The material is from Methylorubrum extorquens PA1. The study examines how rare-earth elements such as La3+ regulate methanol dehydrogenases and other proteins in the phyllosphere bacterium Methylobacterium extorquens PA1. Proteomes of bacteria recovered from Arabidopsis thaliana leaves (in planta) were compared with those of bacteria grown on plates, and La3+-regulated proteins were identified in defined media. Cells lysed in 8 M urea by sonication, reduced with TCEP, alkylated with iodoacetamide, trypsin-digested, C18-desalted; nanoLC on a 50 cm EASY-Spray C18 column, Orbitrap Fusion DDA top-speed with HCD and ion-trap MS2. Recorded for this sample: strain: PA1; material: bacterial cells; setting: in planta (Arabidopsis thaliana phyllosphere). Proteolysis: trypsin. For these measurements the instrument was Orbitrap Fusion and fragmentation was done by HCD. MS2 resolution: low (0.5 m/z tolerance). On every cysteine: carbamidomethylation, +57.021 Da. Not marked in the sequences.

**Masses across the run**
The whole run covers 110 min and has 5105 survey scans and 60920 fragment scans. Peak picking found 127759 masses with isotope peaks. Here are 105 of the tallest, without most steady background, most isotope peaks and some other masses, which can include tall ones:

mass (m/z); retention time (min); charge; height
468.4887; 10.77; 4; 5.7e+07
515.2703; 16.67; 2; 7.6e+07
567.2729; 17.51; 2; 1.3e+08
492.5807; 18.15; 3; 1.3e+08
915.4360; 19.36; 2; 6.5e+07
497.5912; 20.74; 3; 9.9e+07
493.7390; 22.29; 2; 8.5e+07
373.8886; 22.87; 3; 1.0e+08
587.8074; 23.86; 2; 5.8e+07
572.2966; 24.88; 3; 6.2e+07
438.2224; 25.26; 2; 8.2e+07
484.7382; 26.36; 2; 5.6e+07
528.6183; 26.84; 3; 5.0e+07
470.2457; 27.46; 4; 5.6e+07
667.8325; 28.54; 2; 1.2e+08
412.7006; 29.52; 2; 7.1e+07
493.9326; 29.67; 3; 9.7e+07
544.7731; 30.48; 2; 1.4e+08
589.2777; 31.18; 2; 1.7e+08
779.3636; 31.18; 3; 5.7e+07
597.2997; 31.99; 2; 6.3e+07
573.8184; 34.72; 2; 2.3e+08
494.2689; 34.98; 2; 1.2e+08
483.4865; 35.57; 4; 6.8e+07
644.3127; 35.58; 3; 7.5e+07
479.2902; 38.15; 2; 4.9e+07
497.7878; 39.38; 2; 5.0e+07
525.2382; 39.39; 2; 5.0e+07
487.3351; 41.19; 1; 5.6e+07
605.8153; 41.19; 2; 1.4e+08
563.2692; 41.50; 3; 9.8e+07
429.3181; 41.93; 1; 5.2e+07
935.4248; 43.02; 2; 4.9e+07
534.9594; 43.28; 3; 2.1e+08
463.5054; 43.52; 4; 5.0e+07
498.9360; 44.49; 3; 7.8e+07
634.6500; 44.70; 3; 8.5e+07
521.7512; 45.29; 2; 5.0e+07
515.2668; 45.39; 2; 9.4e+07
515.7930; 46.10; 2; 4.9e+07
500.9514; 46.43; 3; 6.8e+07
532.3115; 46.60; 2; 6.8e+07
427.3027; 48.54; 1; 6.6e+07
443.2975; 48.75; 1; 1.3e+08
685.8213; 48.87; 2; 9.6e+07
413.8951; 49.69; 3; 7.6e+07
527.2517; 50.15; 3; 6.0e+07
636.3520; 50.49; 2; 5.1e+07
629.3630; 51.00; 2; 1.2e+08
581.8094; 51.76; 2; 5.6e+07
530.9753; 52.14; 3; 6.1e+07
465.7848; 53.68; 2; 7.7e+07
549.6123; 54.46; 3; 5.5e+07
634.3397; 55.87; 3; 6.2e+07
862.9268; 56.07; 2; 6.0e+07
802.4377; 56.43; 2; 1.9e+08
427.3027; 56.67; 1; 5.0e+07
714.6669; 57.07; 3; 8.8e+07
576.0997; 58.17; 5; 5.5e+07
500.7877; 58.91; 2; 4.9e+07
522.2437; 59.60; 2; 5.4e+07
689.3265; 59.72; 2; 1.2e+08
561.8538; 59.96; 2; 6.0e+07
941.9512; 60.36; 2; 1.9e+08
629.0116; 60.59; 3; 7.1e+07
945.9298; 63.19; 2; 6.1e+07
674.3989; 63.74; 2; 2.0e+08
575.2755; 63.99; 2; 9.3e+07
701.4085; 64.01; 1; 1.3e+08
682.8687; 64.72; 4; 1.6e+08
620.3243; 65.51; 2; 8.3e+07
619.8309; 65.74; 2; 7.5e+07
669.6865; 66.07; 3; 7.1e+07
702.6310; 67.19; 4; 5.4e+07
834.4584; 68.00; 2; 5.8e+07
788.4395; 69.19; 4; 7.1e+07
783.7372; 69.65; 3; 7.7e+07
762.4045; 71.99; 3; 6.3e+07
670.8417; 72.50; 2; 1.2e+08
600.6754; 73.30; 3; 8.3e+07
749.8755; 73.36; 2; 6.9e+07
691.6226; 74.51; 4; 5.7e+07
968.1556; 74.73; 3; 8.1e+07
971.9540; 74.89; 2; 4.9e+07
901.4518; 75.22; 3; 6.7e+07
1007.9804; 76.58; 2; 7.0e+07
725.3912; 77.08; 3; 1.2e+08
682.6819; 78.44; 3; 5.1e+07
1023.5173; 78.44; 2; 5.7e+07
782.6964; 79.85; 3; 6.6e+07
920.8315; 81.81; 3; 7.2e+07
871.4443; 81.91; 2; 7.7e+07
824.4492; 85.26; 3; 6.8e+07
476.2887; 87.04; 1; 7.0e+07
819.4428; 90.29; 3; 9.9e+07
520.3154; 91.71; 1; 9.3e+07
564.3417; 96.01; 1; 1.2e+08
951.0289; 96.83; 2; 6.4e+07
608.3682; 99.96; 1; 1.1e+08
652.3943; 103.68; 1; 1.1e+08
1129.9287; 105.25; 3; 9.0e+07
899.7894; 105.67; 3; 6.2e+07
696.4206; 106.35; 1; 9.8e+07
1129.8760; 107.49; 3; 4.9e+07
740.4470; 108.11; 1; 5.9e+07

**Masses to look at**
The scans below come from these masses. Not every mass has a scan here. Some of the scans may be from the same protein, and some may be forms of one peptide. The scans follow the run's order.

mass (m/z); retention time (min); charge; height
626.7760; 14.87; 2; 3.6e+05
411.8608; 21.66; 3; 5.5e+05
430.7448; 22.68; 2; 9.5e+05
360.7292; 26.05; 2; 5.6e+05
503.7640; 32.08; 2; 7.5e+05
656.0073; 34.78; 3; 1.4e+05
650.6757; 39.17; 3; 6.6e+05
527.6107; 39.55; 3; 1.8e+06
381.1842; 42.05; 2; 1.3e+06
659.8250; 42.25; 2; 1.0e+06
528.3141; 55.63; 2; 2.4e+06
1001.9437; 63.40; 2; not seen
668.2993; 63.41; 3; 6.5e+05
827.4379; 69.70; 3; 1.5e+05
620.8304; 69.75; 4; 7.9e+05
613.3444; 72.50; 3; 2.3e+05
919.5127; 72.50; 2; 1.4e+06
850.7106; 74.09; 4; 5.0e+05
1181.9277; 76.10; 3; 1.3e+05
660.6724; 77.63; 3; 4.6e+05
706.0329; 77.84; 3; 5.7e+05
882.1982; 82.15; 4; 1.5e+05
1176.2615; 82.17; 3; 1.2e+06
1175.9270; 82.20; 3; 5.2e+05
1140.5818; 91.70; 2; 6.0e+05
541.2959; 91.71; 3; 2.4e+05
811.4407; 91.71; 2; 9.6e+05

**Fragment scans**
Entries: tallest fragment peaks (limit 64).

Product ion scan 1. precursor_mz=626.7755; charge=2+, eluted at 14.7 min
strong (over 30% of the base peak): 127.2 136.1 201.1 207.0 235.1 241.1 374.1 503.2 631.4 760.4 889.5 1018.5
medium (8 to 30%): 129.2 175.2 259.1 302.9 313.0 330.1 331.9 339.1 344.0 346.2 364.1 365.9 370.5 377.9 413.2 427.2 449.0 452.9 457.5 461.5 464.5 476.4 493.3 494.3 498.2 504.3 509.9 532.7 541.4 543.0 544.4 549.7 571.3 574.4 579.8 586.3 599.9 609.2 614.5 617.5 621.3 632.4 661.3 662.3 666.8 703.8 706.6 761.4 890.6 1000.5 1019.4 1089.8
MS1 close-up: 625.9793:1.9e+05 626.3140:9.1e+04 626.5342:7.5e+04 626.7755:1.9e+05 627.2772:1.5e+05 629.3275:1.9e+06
Candidate sequences:
* YAEEEGAEAQR - 0.99
Annotated peaks: a2 207.0 | y6 631.4 | b2 235.1 | y9 1018.5 | y8 889.5 | y7 760.4 | y4 503.2 | y3 374.1 | y6 isotope 632.4 | b6-H2O 661.3 | b3 364.1 | y9 isotope 1019.4 | y5 574.4 | y7 isotope 761.4 | y1 175.2 | b3-H2O 346.2 | y8 isotope 890.6 | b4 493.3 | y9++ 509.9 | y4 isotope 504.3

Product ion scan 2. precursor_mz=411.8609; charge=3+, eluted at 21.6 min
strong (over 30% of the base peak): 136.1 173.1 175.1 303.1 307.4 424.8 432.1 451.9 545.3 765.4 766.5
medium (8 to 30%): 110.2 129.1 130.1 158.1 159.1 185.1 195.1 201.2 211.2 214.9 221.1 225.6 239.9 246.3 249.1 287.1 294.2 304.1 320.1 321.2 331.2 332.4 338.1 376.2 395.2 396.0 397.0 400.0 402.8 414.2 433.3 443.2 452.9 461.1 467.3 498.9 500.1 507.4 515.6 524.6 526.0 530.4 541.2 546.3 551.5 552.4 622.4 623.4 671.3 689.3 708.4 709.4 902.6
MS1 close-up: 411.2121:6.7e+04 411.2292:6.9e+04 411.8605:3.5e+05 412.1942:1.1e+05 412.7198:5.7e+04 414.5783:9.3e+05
Candidate sequences:
* MAEHGYLEGAR - 0.99
Annotated peaks: y4 432.1 | y3 303.1 | y7 765.4 | y8++ 451.9 | y1 175.1 | immonium Y 136.1 | y5 545.3 | y7 isotope 766.5 | immonium H 110.2 | y4-H2O 414.2 | y6 708.4 | b6 689.3 | b2-H2O 185.1 | y4 isotope 433.3 | y5 isotope 546.3 | y8 902.6 | y2 246.3 | b10++ 530.4

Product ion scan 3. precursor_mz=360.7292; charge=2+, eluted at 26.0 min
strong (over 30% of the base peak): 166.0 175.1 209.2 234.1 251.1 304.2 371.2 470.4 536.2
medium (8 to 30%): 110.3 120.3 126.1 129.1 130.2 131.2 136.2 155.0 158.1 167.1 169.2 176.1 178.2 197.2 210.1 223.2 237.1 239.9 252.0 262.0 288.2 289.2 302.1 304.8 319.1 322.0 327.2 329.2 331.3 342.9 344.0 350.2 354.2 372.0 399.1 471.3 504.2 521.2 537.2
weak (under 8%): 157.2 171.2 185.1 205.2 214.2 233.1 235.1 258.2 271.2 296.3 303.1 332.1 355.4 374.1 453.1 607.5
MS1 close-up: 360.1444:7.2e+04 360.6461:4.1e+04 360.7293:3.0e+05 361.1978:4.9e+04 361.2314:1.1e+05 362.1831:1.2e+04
Candidate sequences: none found

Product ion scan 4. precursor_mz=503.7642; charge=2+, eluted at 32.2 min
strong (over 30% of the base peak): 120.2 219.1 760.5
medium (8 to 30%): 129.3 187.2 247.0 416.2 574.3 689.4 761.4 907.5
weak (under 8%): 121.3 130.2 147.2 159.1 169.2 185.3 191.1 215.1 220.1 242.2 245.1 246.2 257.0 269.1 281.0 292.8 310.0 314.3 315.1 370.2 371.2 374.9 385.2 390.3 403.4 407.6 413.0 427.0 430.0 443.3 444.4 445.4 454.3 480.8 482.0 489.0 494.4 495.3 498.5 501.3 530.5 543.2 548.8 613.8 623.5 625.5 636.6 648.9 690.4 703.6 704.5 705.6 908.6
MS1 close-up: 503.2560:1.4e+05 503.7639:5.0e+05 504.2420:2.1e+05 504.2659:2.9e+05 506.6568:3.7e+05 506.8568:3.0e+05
Candidate sequences:
* VFADEGQIK - 0.99
Annotated peaks: a2 219.1 | y7 760.5 | immonium F 120.2 | b2 247.0 | y6 689.4 | y5 574.3 | y1-H2O 129.3 | y8 907.5 | y7 isotope 761.4 | y6 isotope 690.4 | y1 147.2 | y8 isotope 908.6

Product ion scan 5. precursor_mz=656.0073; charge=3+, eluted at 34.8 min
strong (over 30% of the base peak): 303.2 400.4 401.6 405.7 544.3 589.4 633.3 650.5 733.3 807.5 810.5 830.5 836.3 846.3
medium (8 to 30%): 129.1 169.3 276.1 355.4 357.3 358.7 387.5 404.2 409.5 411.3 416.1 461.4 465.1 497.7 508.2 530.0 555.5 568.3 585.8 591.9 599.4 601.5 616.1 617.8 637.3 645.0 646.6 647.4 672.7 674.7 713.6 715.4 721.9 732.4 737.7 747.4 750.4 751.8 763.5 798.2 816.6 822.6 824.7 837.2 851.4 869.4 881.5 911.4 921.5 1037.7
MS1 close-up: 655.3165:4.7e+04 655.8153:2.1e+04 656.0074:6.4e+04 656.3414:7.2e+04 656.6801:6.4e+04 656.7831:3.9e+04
Candidate sequences:
* M[Oxidation]QGAVTEPVVQPPPTDKR - 0.99
Annotated peaks: y7 810.5 | y2 303.2 | b7 733.3 | b8 830.5 | y7++ 405.7 | y16++ 846.3 | y8-NH3 921.5 | b4 404.2 | y6 713.6 | y6++ 357.3 | b9-H2O 911.4 | b14-H2O++ or b7-H2O 715.4 | y13++ 732.4 | y9 1037.7 | b2 276.1

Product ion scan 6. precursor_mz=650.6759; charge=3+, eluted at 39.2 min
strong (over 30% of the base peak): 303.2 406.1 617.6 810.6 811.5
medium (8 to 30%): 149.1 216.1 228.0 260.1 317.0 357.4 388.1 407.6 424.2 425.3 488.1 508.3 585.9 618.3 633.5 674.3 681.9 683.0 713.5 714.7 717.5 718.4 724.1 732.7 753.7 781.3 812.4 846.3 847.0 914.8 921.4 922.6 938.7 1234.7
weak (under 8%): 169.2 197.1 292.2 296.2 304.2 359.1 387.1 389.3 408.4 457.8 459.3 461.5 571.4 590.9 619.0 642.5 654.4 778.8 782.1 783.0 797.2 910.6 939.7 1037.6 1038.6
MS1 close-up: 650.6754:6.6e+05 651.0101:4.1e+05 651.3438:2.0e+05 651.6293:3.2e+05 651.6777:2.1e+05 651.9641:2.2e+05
Relative to scan 5, this peptide measures about 15.99 Da lighter. Shared peaks include that scan's y2, y6, y6++, y7, y9, y13++ and y16++. Shifted by that mass: that scan's b2 to 260.1, b4 to 388.1, b7 to 717.5.
Candidate sequences:
* MQGAVTEPVVQPPPTDKR - 0.99
Annotated peaks: y7 810.6 | y7 isotope 811.5 | y2 303.2 | y11++ 617.6 | y7++ or y11-H2O+++ 406.1 | y16++ 846.3 | y6++ 357.4 | b2 260.1 | y6 713.5 | b7 717.5 | y13++ 732.7 | b3 317.0 | b4 388.1 | y12++ 681.9 | y8-NH3 921.4 | y8 938.7 | a5 459.3 | y9 1037.6

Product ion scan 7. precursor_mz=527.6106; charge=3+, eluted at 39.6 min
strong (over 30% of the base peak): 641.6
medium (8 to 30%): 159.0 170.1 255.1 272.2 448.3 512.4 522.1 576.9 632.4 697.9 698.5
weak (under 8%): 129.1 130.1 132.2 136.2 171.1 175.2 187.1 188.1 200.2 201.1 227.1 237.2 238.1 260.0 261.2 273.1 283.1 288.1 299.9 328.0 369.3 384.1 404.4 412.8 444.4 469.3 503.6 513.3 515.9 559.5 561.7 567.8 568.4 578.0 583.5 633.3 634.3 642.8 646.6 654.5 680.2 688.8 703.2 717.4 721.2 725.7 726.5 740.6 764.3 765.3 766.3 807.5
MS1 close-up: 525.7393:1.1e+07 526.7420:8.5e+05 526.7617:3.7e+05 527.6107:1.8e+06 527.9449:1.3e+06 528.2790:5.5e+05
Candidate sequences:
* WLEEQAPERVPAR - 0.98
Annotated peaks: y11++ 641.6 | y12++ 697.9 | y10++ 576.9 | y9++ 512.4 | immonium W 159.0 | a2 272.2 | y11-H2O++ 632.4 | y8++ 448.3 | y7++ 412.8 | y1 175.2

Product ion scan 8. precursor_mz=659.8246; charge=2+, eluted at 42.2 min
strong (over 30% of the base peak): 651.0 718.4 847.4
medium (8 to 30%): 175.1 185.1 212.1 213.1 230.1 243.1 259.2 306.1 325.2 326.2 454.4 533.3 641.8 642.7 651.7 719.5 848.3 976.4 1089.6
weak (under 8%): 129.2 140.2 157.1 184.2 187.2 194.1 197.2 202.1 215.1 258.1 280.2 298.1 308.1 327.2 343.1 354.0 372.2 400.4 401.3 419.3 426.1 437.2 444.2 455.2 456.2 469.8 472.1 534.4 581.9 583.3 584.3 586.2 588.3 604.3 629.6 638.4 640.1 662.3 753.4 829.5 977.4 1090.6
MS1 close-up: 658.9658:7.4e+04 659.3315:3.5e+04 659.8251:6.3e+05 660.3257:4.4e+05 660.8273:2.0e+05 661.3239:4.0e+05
Candidate sequences:
* QTLEEGGANLMR - 0.99
Annotated peaks: precursor-H2O++ 651.0 | y7 718.4 | y8 847.4 | y9 976.4 | y10 1089.6 | b2-H2O 212.1 | b2 230.1 | b4-H2O 454.4 | y7 isotope 719.5 | b3-H2O 325.2 | y1 175.1 | y8 isotope 848.3 | y4 533.3 | y2 306.1 | y9 isotope 977.4 | y10 isotope 1090.6 | a2 202.1 | y8-H2O 829.5 | y3 419.3 | b3 343.1 | y5 604.3 | b5-H2O 583.3 | y1-H2O 157.1 | y4 isotope 534.4 | b4 472.1 | a4 444.2

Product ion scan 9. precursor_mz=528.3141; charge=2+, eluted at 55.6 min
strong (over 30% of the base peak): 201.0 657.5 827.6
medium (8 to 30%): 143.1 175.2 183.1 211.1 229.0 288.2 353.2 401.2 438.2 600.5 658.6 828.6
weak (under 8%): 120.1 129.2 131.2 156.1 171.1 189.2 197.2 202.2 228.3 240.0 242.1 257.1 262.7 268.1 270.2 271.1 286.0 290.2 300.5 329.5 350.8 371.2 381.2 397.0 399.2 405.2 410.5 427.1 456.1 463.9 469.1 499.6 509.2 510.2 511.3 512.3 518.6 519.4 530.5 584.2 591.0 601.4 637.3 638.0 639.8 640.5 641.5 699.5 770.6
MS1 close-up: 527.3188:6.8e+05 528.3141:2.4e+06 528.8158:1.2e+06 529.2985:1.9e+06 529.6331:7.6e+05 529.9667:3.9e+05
Candidate sequences:
* EVGLGAQILR - 0.99
Annotated peaks: y6 657.5 | y8 827.6 | a2 201.0 | y6 isotope 658.6 | y8 isotope 828.6 | y5 600.5 | b2-H2O 211.1 | b5-H2O 438.2 | b2 229.0 | y1 175.2 | y2 288.2 | y3 401.2 | b3-H2O 268.1 | y7 770.6 | y5 isotope 601.4 | y6-NH3 640.5 | precursor-H2O++ 519.4 | y9++ 463.9 | b4 399.2

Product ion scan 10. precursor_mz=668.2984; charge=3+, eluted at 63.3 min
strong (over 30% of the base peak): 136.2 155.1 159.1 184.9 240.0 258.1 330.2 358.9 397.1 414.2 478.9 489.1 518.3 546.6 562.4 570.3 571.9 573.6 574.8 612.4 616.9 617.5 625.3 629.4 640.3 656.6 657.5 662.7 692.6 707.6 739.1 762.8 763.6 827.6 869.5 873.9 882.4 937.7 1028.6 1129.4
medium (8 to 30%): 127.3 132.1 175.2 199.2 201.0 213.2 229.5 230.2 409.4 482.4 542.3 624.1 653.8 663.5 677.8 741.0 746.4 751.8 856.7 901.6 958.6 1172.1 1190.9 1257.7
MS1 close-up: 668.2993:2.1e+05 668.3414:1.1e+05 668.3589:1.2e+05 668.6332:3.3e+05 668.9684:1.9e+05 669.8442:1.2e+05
Candidate sequences:
* WAEEMVETAEGIDEHTR - 0.90
Annotated peaks: immonium W 159.1 | b2 258.1 | y7 827.6 | y11++ 629.4 | y5 657.5 | b8++ 489.1 | precursor-H2O+++ 662.7 | y15++ 873.9 | b11++ 617.5 | y8++ 478.9 | y4 542.3 | y11 1257.7 | b6 746.4 | b8-H2O 958.6 | y1 175.2

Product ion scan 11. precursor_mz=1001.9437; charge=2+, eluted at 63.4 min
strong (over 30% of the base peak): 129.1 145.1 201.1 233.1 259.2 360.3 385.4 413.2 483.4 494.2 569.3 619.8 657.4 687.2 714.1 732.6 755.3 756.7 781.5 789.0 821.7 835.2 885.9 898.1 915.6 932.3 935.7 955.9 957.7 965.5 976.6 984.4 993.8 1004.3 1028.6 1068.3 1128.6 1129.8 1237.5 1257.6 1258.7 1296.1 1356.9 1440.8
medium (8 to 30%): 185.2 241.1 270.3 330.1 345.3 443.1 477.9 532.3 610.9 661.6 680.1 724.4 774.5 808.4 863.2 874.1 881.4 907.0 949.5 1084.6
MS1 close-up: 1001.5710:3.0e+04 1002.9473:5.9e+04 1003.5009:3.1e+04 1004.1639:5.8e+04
Candidate sequences:
* WAEEMVETAEGIDEHTR - 0.90
Annotated peaks: y11 1257.6 | y11 isotope 1258.7 | y10 1128.6 | b8 976.6 | y5 657.4 | y10 isotope 1129.8 | y3 413.2 | y12 1356.9

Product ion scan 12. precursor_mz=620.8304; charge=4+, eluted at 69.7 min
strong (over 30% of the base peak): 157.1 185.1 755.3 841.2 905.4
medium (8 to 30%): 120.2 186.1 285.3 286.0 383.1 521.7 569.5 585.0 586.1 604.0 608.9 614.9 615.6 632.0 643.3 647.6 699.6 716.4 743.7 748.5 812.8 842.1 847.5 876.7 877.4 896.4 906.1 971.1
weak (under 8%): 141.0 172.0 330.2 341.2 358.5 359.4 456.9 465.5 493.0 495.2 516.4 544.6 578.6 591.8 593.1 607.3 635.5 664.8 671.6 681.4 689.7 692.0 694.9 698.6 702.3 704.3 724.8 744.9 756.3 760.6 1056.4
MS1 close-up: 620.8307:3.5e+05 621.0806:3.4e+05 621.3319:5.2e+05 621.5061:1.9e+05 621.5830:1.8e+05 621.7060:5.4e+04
Candidate sequences:
* ALANGNMGAGDFVRPGHVFPLIAR - 0.99
Annotated peaks: y17++ 905.4 | a2 or y1-H2O 157.1 | y15++ 841.2 | y13++ 755.3 | b2 185.1 | y5 569.5 | y17+++ 604.0 | y18+++ 647.6 | y16++ 876.7 | y5++ 285.3 | y14++ 812.8 | y16+++ 585.0 | immonium F 120.2 | y6 716.4 | y3-H2O 341.2 | y12++ 681.4

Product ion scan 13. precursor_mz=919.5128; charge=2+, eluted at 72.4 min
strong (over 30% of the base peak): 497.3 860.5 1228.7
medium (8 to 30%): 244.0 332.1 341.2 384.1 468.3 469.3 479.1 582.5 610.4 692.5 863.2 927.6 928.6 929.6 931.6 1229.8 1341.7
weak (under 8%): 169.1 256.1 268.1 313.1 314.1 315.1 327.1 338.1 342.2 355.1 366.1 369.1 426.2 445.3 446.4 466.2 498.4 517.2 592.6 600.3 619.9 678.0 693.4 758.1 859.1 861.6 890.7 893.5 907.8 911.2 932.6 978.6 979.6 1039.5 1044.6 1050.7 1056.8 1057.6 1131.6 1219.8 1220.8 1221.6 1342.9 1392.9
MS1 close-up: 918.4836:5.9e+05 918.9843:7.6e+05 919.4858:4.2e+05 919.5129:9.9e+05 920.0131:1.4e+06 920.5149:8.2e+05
Candidate sequences:
* IPGTGALPSLAPAPGTYVR - 0.99
Annotated peaks: y12 1228.7 | b6 497.3 | y8 860.5 | y18++ 863.2 | y12 isotope 1229.8 | b7 610.4 | y9 931.6 | a7 582.5 | a6 469.3 | a4 341.2 | y6 692.5 | y13 1341.7 | y13 isotope 1342.9 | b12-H2O 1057.6 | y2-H2O 256.1 | y10 1044.6 | b11 978.6 | y8 isotope 861.6 | y9++ 466.2 | b3 268.1 | y11 1131.6 | b4 369.1 | b5 426.2 | y6 isotope 693.4 | b6 isotope 498.4 | b11 isotope 979.6 | y9 isotope 932.6

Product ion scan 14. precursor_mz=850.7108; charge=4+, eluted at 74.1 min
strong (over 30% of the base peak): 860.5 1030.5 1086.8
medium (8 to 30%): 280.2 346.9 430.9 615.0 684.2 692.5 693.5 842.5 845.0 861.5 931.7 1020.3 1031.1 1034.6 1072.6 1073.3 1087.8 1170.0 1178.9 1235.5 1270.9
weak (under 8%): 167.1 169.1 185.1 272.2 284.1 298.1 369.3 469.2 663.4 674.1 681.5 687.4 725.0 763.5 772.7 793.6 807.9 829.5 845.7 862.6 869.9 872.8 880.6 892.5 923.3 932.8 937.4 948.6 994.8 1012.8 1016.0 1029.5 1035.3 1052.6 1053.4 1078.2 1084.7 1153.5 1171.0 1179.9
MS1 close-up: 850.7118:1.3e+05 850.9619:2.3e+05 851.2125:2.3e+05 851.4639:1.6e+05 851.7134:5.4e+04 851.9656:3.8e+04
Relative to scan 13, the neutral mass is about 1561.80 Da heavier. The peaks in common include that scan's y6, y8 and y9.
Candidate sequences:
* WLEEQAPERVPARIPGTGALPSLAPAPGTYVR - 0.90
Annotated peaks: b20++ 1086.8 | y8 860.5 | b19++ 1030.5 | b22-H2O++ 1170.0 | y8 isotope 861.5 | y6 692.5 | y6++ 346.9 | y9 931.7 | b24++ 1270.9 | y8++ 430.9 | y30+++ 1034.6 | y12++ 615.0 | b22++ 1178.9 | y8-H2O 842.5 | b23++ 1235.5 | y6 isotope 693.5 | y7 763.5 | a2 272.2 | b18++ 994.8 | y9 isotope 932.8

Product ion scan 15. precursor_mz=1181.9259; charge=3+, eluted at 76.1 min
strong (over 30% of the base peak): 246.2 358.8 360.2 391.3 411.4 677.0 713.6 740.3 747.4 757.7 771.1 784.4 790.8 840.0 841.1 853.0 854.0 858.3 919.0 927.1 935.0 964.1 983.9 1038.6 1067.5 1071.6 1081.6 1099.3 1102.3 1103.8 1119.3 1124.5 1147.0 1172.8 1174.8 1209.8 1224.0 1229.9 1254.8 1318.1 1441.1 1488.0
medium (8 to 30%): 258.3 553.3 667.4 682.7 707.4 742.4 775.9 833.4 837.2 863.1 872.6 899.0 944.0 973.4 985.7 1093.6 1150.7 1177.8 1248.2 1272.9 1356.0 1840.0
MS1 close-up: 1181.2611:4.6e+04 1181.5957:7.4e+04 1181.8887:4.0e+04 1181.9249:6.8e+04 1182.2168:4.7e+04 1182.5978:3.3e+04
Candidate sequences:
* QSAAASLKPFEPAGQGALLPGANLQGASEIDEM[Oxidation]TR at M+2 - 0.45
Annotated peaks: y16++ 853.0 | b25++ 1209.8 | b16++ 771.1 | y9 1067.5 | y13++ or b8-NH3 740.3 | y30+++ 1038.6 | y10 1124.5 | b15++ 742.4 | y14++ 775.9 | y5 667.4 | b18++ 863.1 | y2-H2O 258.3 | a10 973.4

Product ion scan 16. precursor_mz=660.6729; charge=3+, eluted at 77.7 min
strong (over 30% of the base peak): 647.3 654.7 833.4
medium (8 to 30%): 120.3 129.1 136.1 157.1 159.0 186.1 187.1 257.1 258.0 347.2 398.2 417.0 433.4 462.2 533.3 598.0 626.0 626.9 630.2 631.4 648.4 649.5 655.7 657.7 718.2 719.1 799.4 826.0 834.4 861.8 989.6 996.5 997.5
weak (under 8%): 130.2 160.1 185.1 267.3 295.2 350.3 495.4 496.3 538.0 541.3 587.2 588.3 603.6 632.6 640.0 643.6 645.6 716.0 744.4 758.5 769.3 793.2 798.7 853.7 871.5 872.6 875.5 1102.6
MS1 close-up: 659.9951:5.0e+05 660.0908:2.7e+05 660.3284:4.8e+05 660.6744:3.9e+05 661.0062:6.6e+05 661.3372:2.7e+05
Candidate sequences:
* GKAPAAFDLLYWNADATR - 0.99
Annotated peaks: precursor-H2O+++ 654.7 | y7 833.4 | y6 647.3 | immonium W 159.0 | b3++ 129.1 | immonium Y 136.1 | b2 186.1 | y3 347.2 | y8 996.5 | y4 462.2 | b3 257.1 | y7 isotope 834.4 | y5 533.3 | y1-H2O 157.1 | b6 496.3 | b9 871.5 | y5++ 267.3 | b8 758.5

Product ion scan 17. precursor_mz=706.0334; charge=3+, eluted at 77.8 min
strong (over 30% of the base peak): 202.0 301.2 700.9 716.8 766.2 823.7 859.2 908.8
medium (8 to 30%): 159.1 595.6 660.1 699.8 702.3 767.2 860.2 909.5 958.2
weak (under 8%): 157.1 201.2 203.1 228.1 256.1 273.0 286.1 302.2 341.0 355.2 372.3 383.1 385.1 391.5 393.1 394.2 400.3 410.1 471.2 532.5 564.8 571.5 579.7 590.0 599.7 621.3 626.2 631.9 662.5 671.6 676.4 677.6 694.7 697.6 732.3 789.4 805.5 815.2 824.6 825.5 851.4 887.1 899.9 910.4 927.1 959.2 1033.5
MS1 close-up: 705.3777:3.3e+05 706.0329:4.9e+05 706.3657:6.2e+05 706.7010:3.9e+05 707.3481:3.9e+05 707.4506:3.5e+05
Candidate sequences:
* SNVVADVIEGGGQIESVMRR - 0.90
Annotated peaks: y16++ 859.2 | y17++ 908.8 | y14++ 766.2 | b2 202.0 | y13++ 716.8 | y15++ 823.7 | b3 301.2 | y11++ 595.6 | b9-H2O 909.5 | y18++ 958.2 | y12++ 660.1 | b4 400.3 | b5 471.2

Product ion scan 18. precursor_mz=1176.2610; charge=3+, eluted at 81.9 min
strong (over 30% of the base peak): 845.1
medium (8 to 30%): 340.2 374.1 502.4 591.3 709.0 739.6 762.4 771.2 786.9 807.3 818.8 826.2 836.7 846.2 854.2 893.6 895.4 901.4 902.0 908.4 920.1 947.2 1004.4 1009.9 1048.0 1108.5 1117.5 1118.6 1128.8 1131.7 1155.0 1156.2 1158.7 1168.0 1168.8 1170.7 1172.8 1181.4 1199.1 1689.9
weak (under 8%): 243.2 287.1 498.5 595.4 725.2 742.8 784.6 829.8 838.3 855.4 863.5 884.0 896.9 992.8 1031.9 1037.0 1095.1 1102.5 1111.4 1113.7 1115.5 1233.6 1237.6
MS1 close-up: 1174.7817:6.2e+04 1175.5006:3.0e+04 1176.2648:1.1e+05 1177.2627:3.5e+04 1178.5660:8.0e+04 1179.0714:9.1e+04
Candidate sequences:
* QSAAASLKPFEPAGQGALLPGANLQGASEIDEMTR at M+1 - 0.40
* QSAAASLKPFEPAGQGALLPGANLQ[Deamidated]GASEIDEMTR - 0.10
* QSAAASLKPFEPAGQ[Deamidated]GALLPGANLQGASEIDEMTR - 0.05
Annotated peaks, taking the likeliest candidate: y16++ 845.1 | b16++ 771.2 | y10 1108.5 | y7 893.6 | y29+++ 1004.4 | y24++ 1199.1 | b4-H2O 340.2 | y17++ 901.4 | b18-H2O++ or b9 854.2 | b3 287.1 | b22++ 1031.9 | b11-NH3 1113.7 | a11 1102.5

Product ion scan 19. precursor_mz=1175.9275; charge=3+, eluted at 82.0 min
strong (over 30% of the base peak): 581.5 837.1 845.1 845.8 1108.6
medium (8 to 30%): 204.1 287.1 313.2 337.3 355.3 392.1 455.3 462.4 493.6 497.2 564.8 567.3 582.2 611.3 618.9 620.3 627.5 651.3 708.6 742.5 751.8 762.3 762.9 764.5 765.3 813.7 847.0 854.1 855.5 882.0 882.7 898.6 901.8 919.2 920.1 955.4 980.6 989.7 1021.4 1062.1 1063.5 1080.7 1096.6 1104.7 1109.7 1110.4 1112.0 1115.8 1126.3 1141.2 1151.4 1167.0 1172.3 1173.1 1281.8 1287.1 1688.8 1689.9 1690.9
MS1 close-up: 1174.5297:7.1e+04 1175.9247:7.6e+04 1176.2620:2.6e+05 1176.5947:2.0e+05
Candidate sequences:
* QSAAASLKPFEPAGQGALLPGANLQGASEIDEMTR - 0.90
Annotated peaks: y16++ 845.1 | y10 1108.6 | y5 651.3 | y16 1688.8 | b18-H2O++ 854.1 | y17++ 901.8 | y16 isotope 1689.9 | y11++ 618.9 | b15++ 742.5 | y6 764.5 | b7-H2O 611.3 | y10 isotope 1109.7 | y8 980.6 | y23-H2O++ 1141.2 | b3 287.1

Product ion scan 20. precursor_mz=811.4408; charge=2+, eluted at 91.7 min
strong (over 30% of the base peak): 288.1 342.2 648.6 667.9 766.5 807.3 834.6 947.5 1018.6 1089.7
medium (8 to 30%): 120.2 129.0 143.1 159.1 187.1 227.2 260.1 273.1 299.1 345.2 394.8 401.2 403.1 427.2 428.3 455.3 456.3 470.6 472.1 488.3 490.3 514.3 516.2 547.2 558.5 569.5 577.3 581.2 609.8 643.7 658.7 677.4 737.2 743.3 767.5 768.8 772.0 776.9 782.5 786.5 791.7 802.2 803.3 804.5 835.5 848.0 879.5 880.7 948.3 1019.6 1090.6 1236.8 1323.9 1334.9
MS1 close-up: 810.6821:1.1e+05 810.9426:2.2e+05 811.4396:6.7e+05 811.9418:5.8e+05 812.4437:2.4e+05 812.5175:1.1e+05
Candidate sequences:
* LGQSFAALWASTLTR - 0.99
Annotated peaks: y7 834.6 | y8 947.5 | y10 1089.7 | y9 1018.6 | y6 648.6 | immonium W 159.1 | y8 isotope 948.3 | b3 299.1 | y12 1323.9 | y5 577.3 | immonium F 120.2 | y7 isotope 835.5 | b5-NH3 516.2 | y4 490.3 | y11 1236.8 | a2 143.1 | y9 isotope 1019.6 | y10 isotope 1090.6

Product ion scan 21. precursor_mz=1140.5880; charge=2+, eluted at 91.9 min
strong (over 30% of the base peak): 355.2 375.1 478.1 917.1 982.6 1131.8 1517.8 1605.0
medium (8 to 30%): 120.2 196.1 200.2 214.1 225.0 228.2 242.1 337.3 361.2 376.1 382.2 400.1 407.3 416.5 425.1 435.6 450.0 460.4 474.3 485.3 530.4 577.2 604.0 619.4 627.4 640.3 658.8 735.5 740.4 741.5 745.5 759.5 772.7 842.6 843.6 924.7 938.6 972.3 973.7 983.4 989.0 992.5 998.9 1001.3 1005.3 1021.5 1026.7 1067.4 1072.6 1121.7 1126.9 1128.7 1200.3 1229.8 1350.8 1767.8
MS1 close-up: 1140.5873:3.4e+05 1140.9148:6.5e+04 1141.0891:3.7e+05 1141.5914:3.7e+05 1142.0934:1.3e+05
Candidate sequences:
* QLLSAYSPSNFVMTNPELLR - 0.99
Annotated peaks: y13 1517.8 | precursor-H2O++ 1131.8 | y14 1605.0 | b3 355.2 | y5 627.4 | b8-NH3 843.6 | y7 842.6 | b4-NH3 425.1 | y9 1072.6 | y15 1767.8 | y6 741.5 | b2 242.1 | y13++ 759.5 | y8 973.7 | b7-H2O 745.5 | a7 735.5 | y4 530.4 | b3-H2O 337.3 | immonium F 120.2 | a2 214.1 | b2-NH3 225.0 | a5 485.3

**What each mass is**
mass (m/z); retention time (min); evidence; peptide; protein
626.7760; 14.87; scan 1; YAEEEGAEAQR; ribAB
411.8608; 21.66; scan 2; MAEHGYLEGAR; phaC
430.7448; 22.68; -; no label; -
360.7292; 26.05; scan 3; no label; -
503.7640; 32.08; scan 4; VFADEGQIK; phaC
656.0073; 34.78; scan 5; M[Oxidation]QGAVTEPVVQPPPTDKR; phaC
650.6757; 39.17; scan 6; MQGAVTEPVVQPPPTDKR; phaC
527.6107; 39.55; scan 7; WLEEQAPERVPAR; phaC
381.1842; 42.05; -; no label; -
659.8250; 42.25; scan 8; QTLEEGGANLMR; phaC
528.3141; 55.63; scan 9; EVGLGAQILR; ribAB
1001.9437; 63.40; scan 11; WAEEMVETAEGIDEHTR; phaC
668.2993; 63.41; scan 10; WAEEMVETAEGIDEHTR; phaC
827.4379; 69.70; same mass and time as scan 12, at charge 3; ALANGNMGAGDFVRPGHVFPLIAR; ribAB
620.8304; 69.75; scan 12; ALANGNMGAGDFVRPGHVFPLIAR; ribAB
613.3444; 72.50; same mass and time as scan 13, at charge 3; IPGTGALPSLAPAPGTYVR; phaC
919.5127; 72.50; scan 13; IPGTGALPSLAPAPGTYVR; phaC
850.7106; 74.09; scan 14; WLEEQAPERVPARIPGTGALPSLAPAPGTYVR; phaC
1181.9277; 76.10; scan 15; QSAAASLKPFEPAGQGALLPGANLQGASEIDEM[Oxidation]TR at M+2 (only a guess); phaC, if the peptide is right
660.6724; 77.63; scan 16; GKAPAAFDLLYWNADATR; phaC
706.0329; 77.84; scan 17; SNVVADVIEGGGQIESVMRR; ribAB
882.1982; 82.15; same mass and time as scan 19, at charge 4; QSAAASLKPFEPAGQGALLPGANLQGASEIDEMTR; phaC
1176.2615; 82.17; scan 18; QSAAASLKPFEPAGQGALLPGANLQGASEIDEMTR at M+1 (only a guess); phaC, if the peptide is right
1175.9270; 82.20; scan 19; QSAAASLKPFEPAGQGALLPGANLQGASEIDEMTR; phaC
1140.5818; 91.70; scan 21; QLLSAYSPSNFVMTNPELLR; phaC
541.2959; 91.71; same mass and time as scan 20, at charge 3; LGQSFAALWASTLTR; phaC
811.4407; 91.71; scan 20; LGQSFAALWASTLTR; phaC

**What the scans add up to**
- Scans 1, 9, 12 and 17: 4 peptides of 3,4-dihydroxy-2-butanone 4-phosphate synthase (ribAB, A0A2N9APT2, Methylorubrum extorquens). These scans cover residues 131-154, 277-296, 320-330 and 336-345 of its 380 residues.
- Scans 2, 4, 5, 6, 7, 8, 10, 11, 13, 14, 16, 19, 20 and 21: 12 peptides of Poly(3-hydroxyalkanoate) polymerase (phaC, P52070, Methylorubrum extorquens). These scans cover residues 29-63, 86-118, 143-159, 168-199, 382-390, 396-406, 431-448 and 571-602 of its 605 residues. Scans 15 and 18 may belong here too.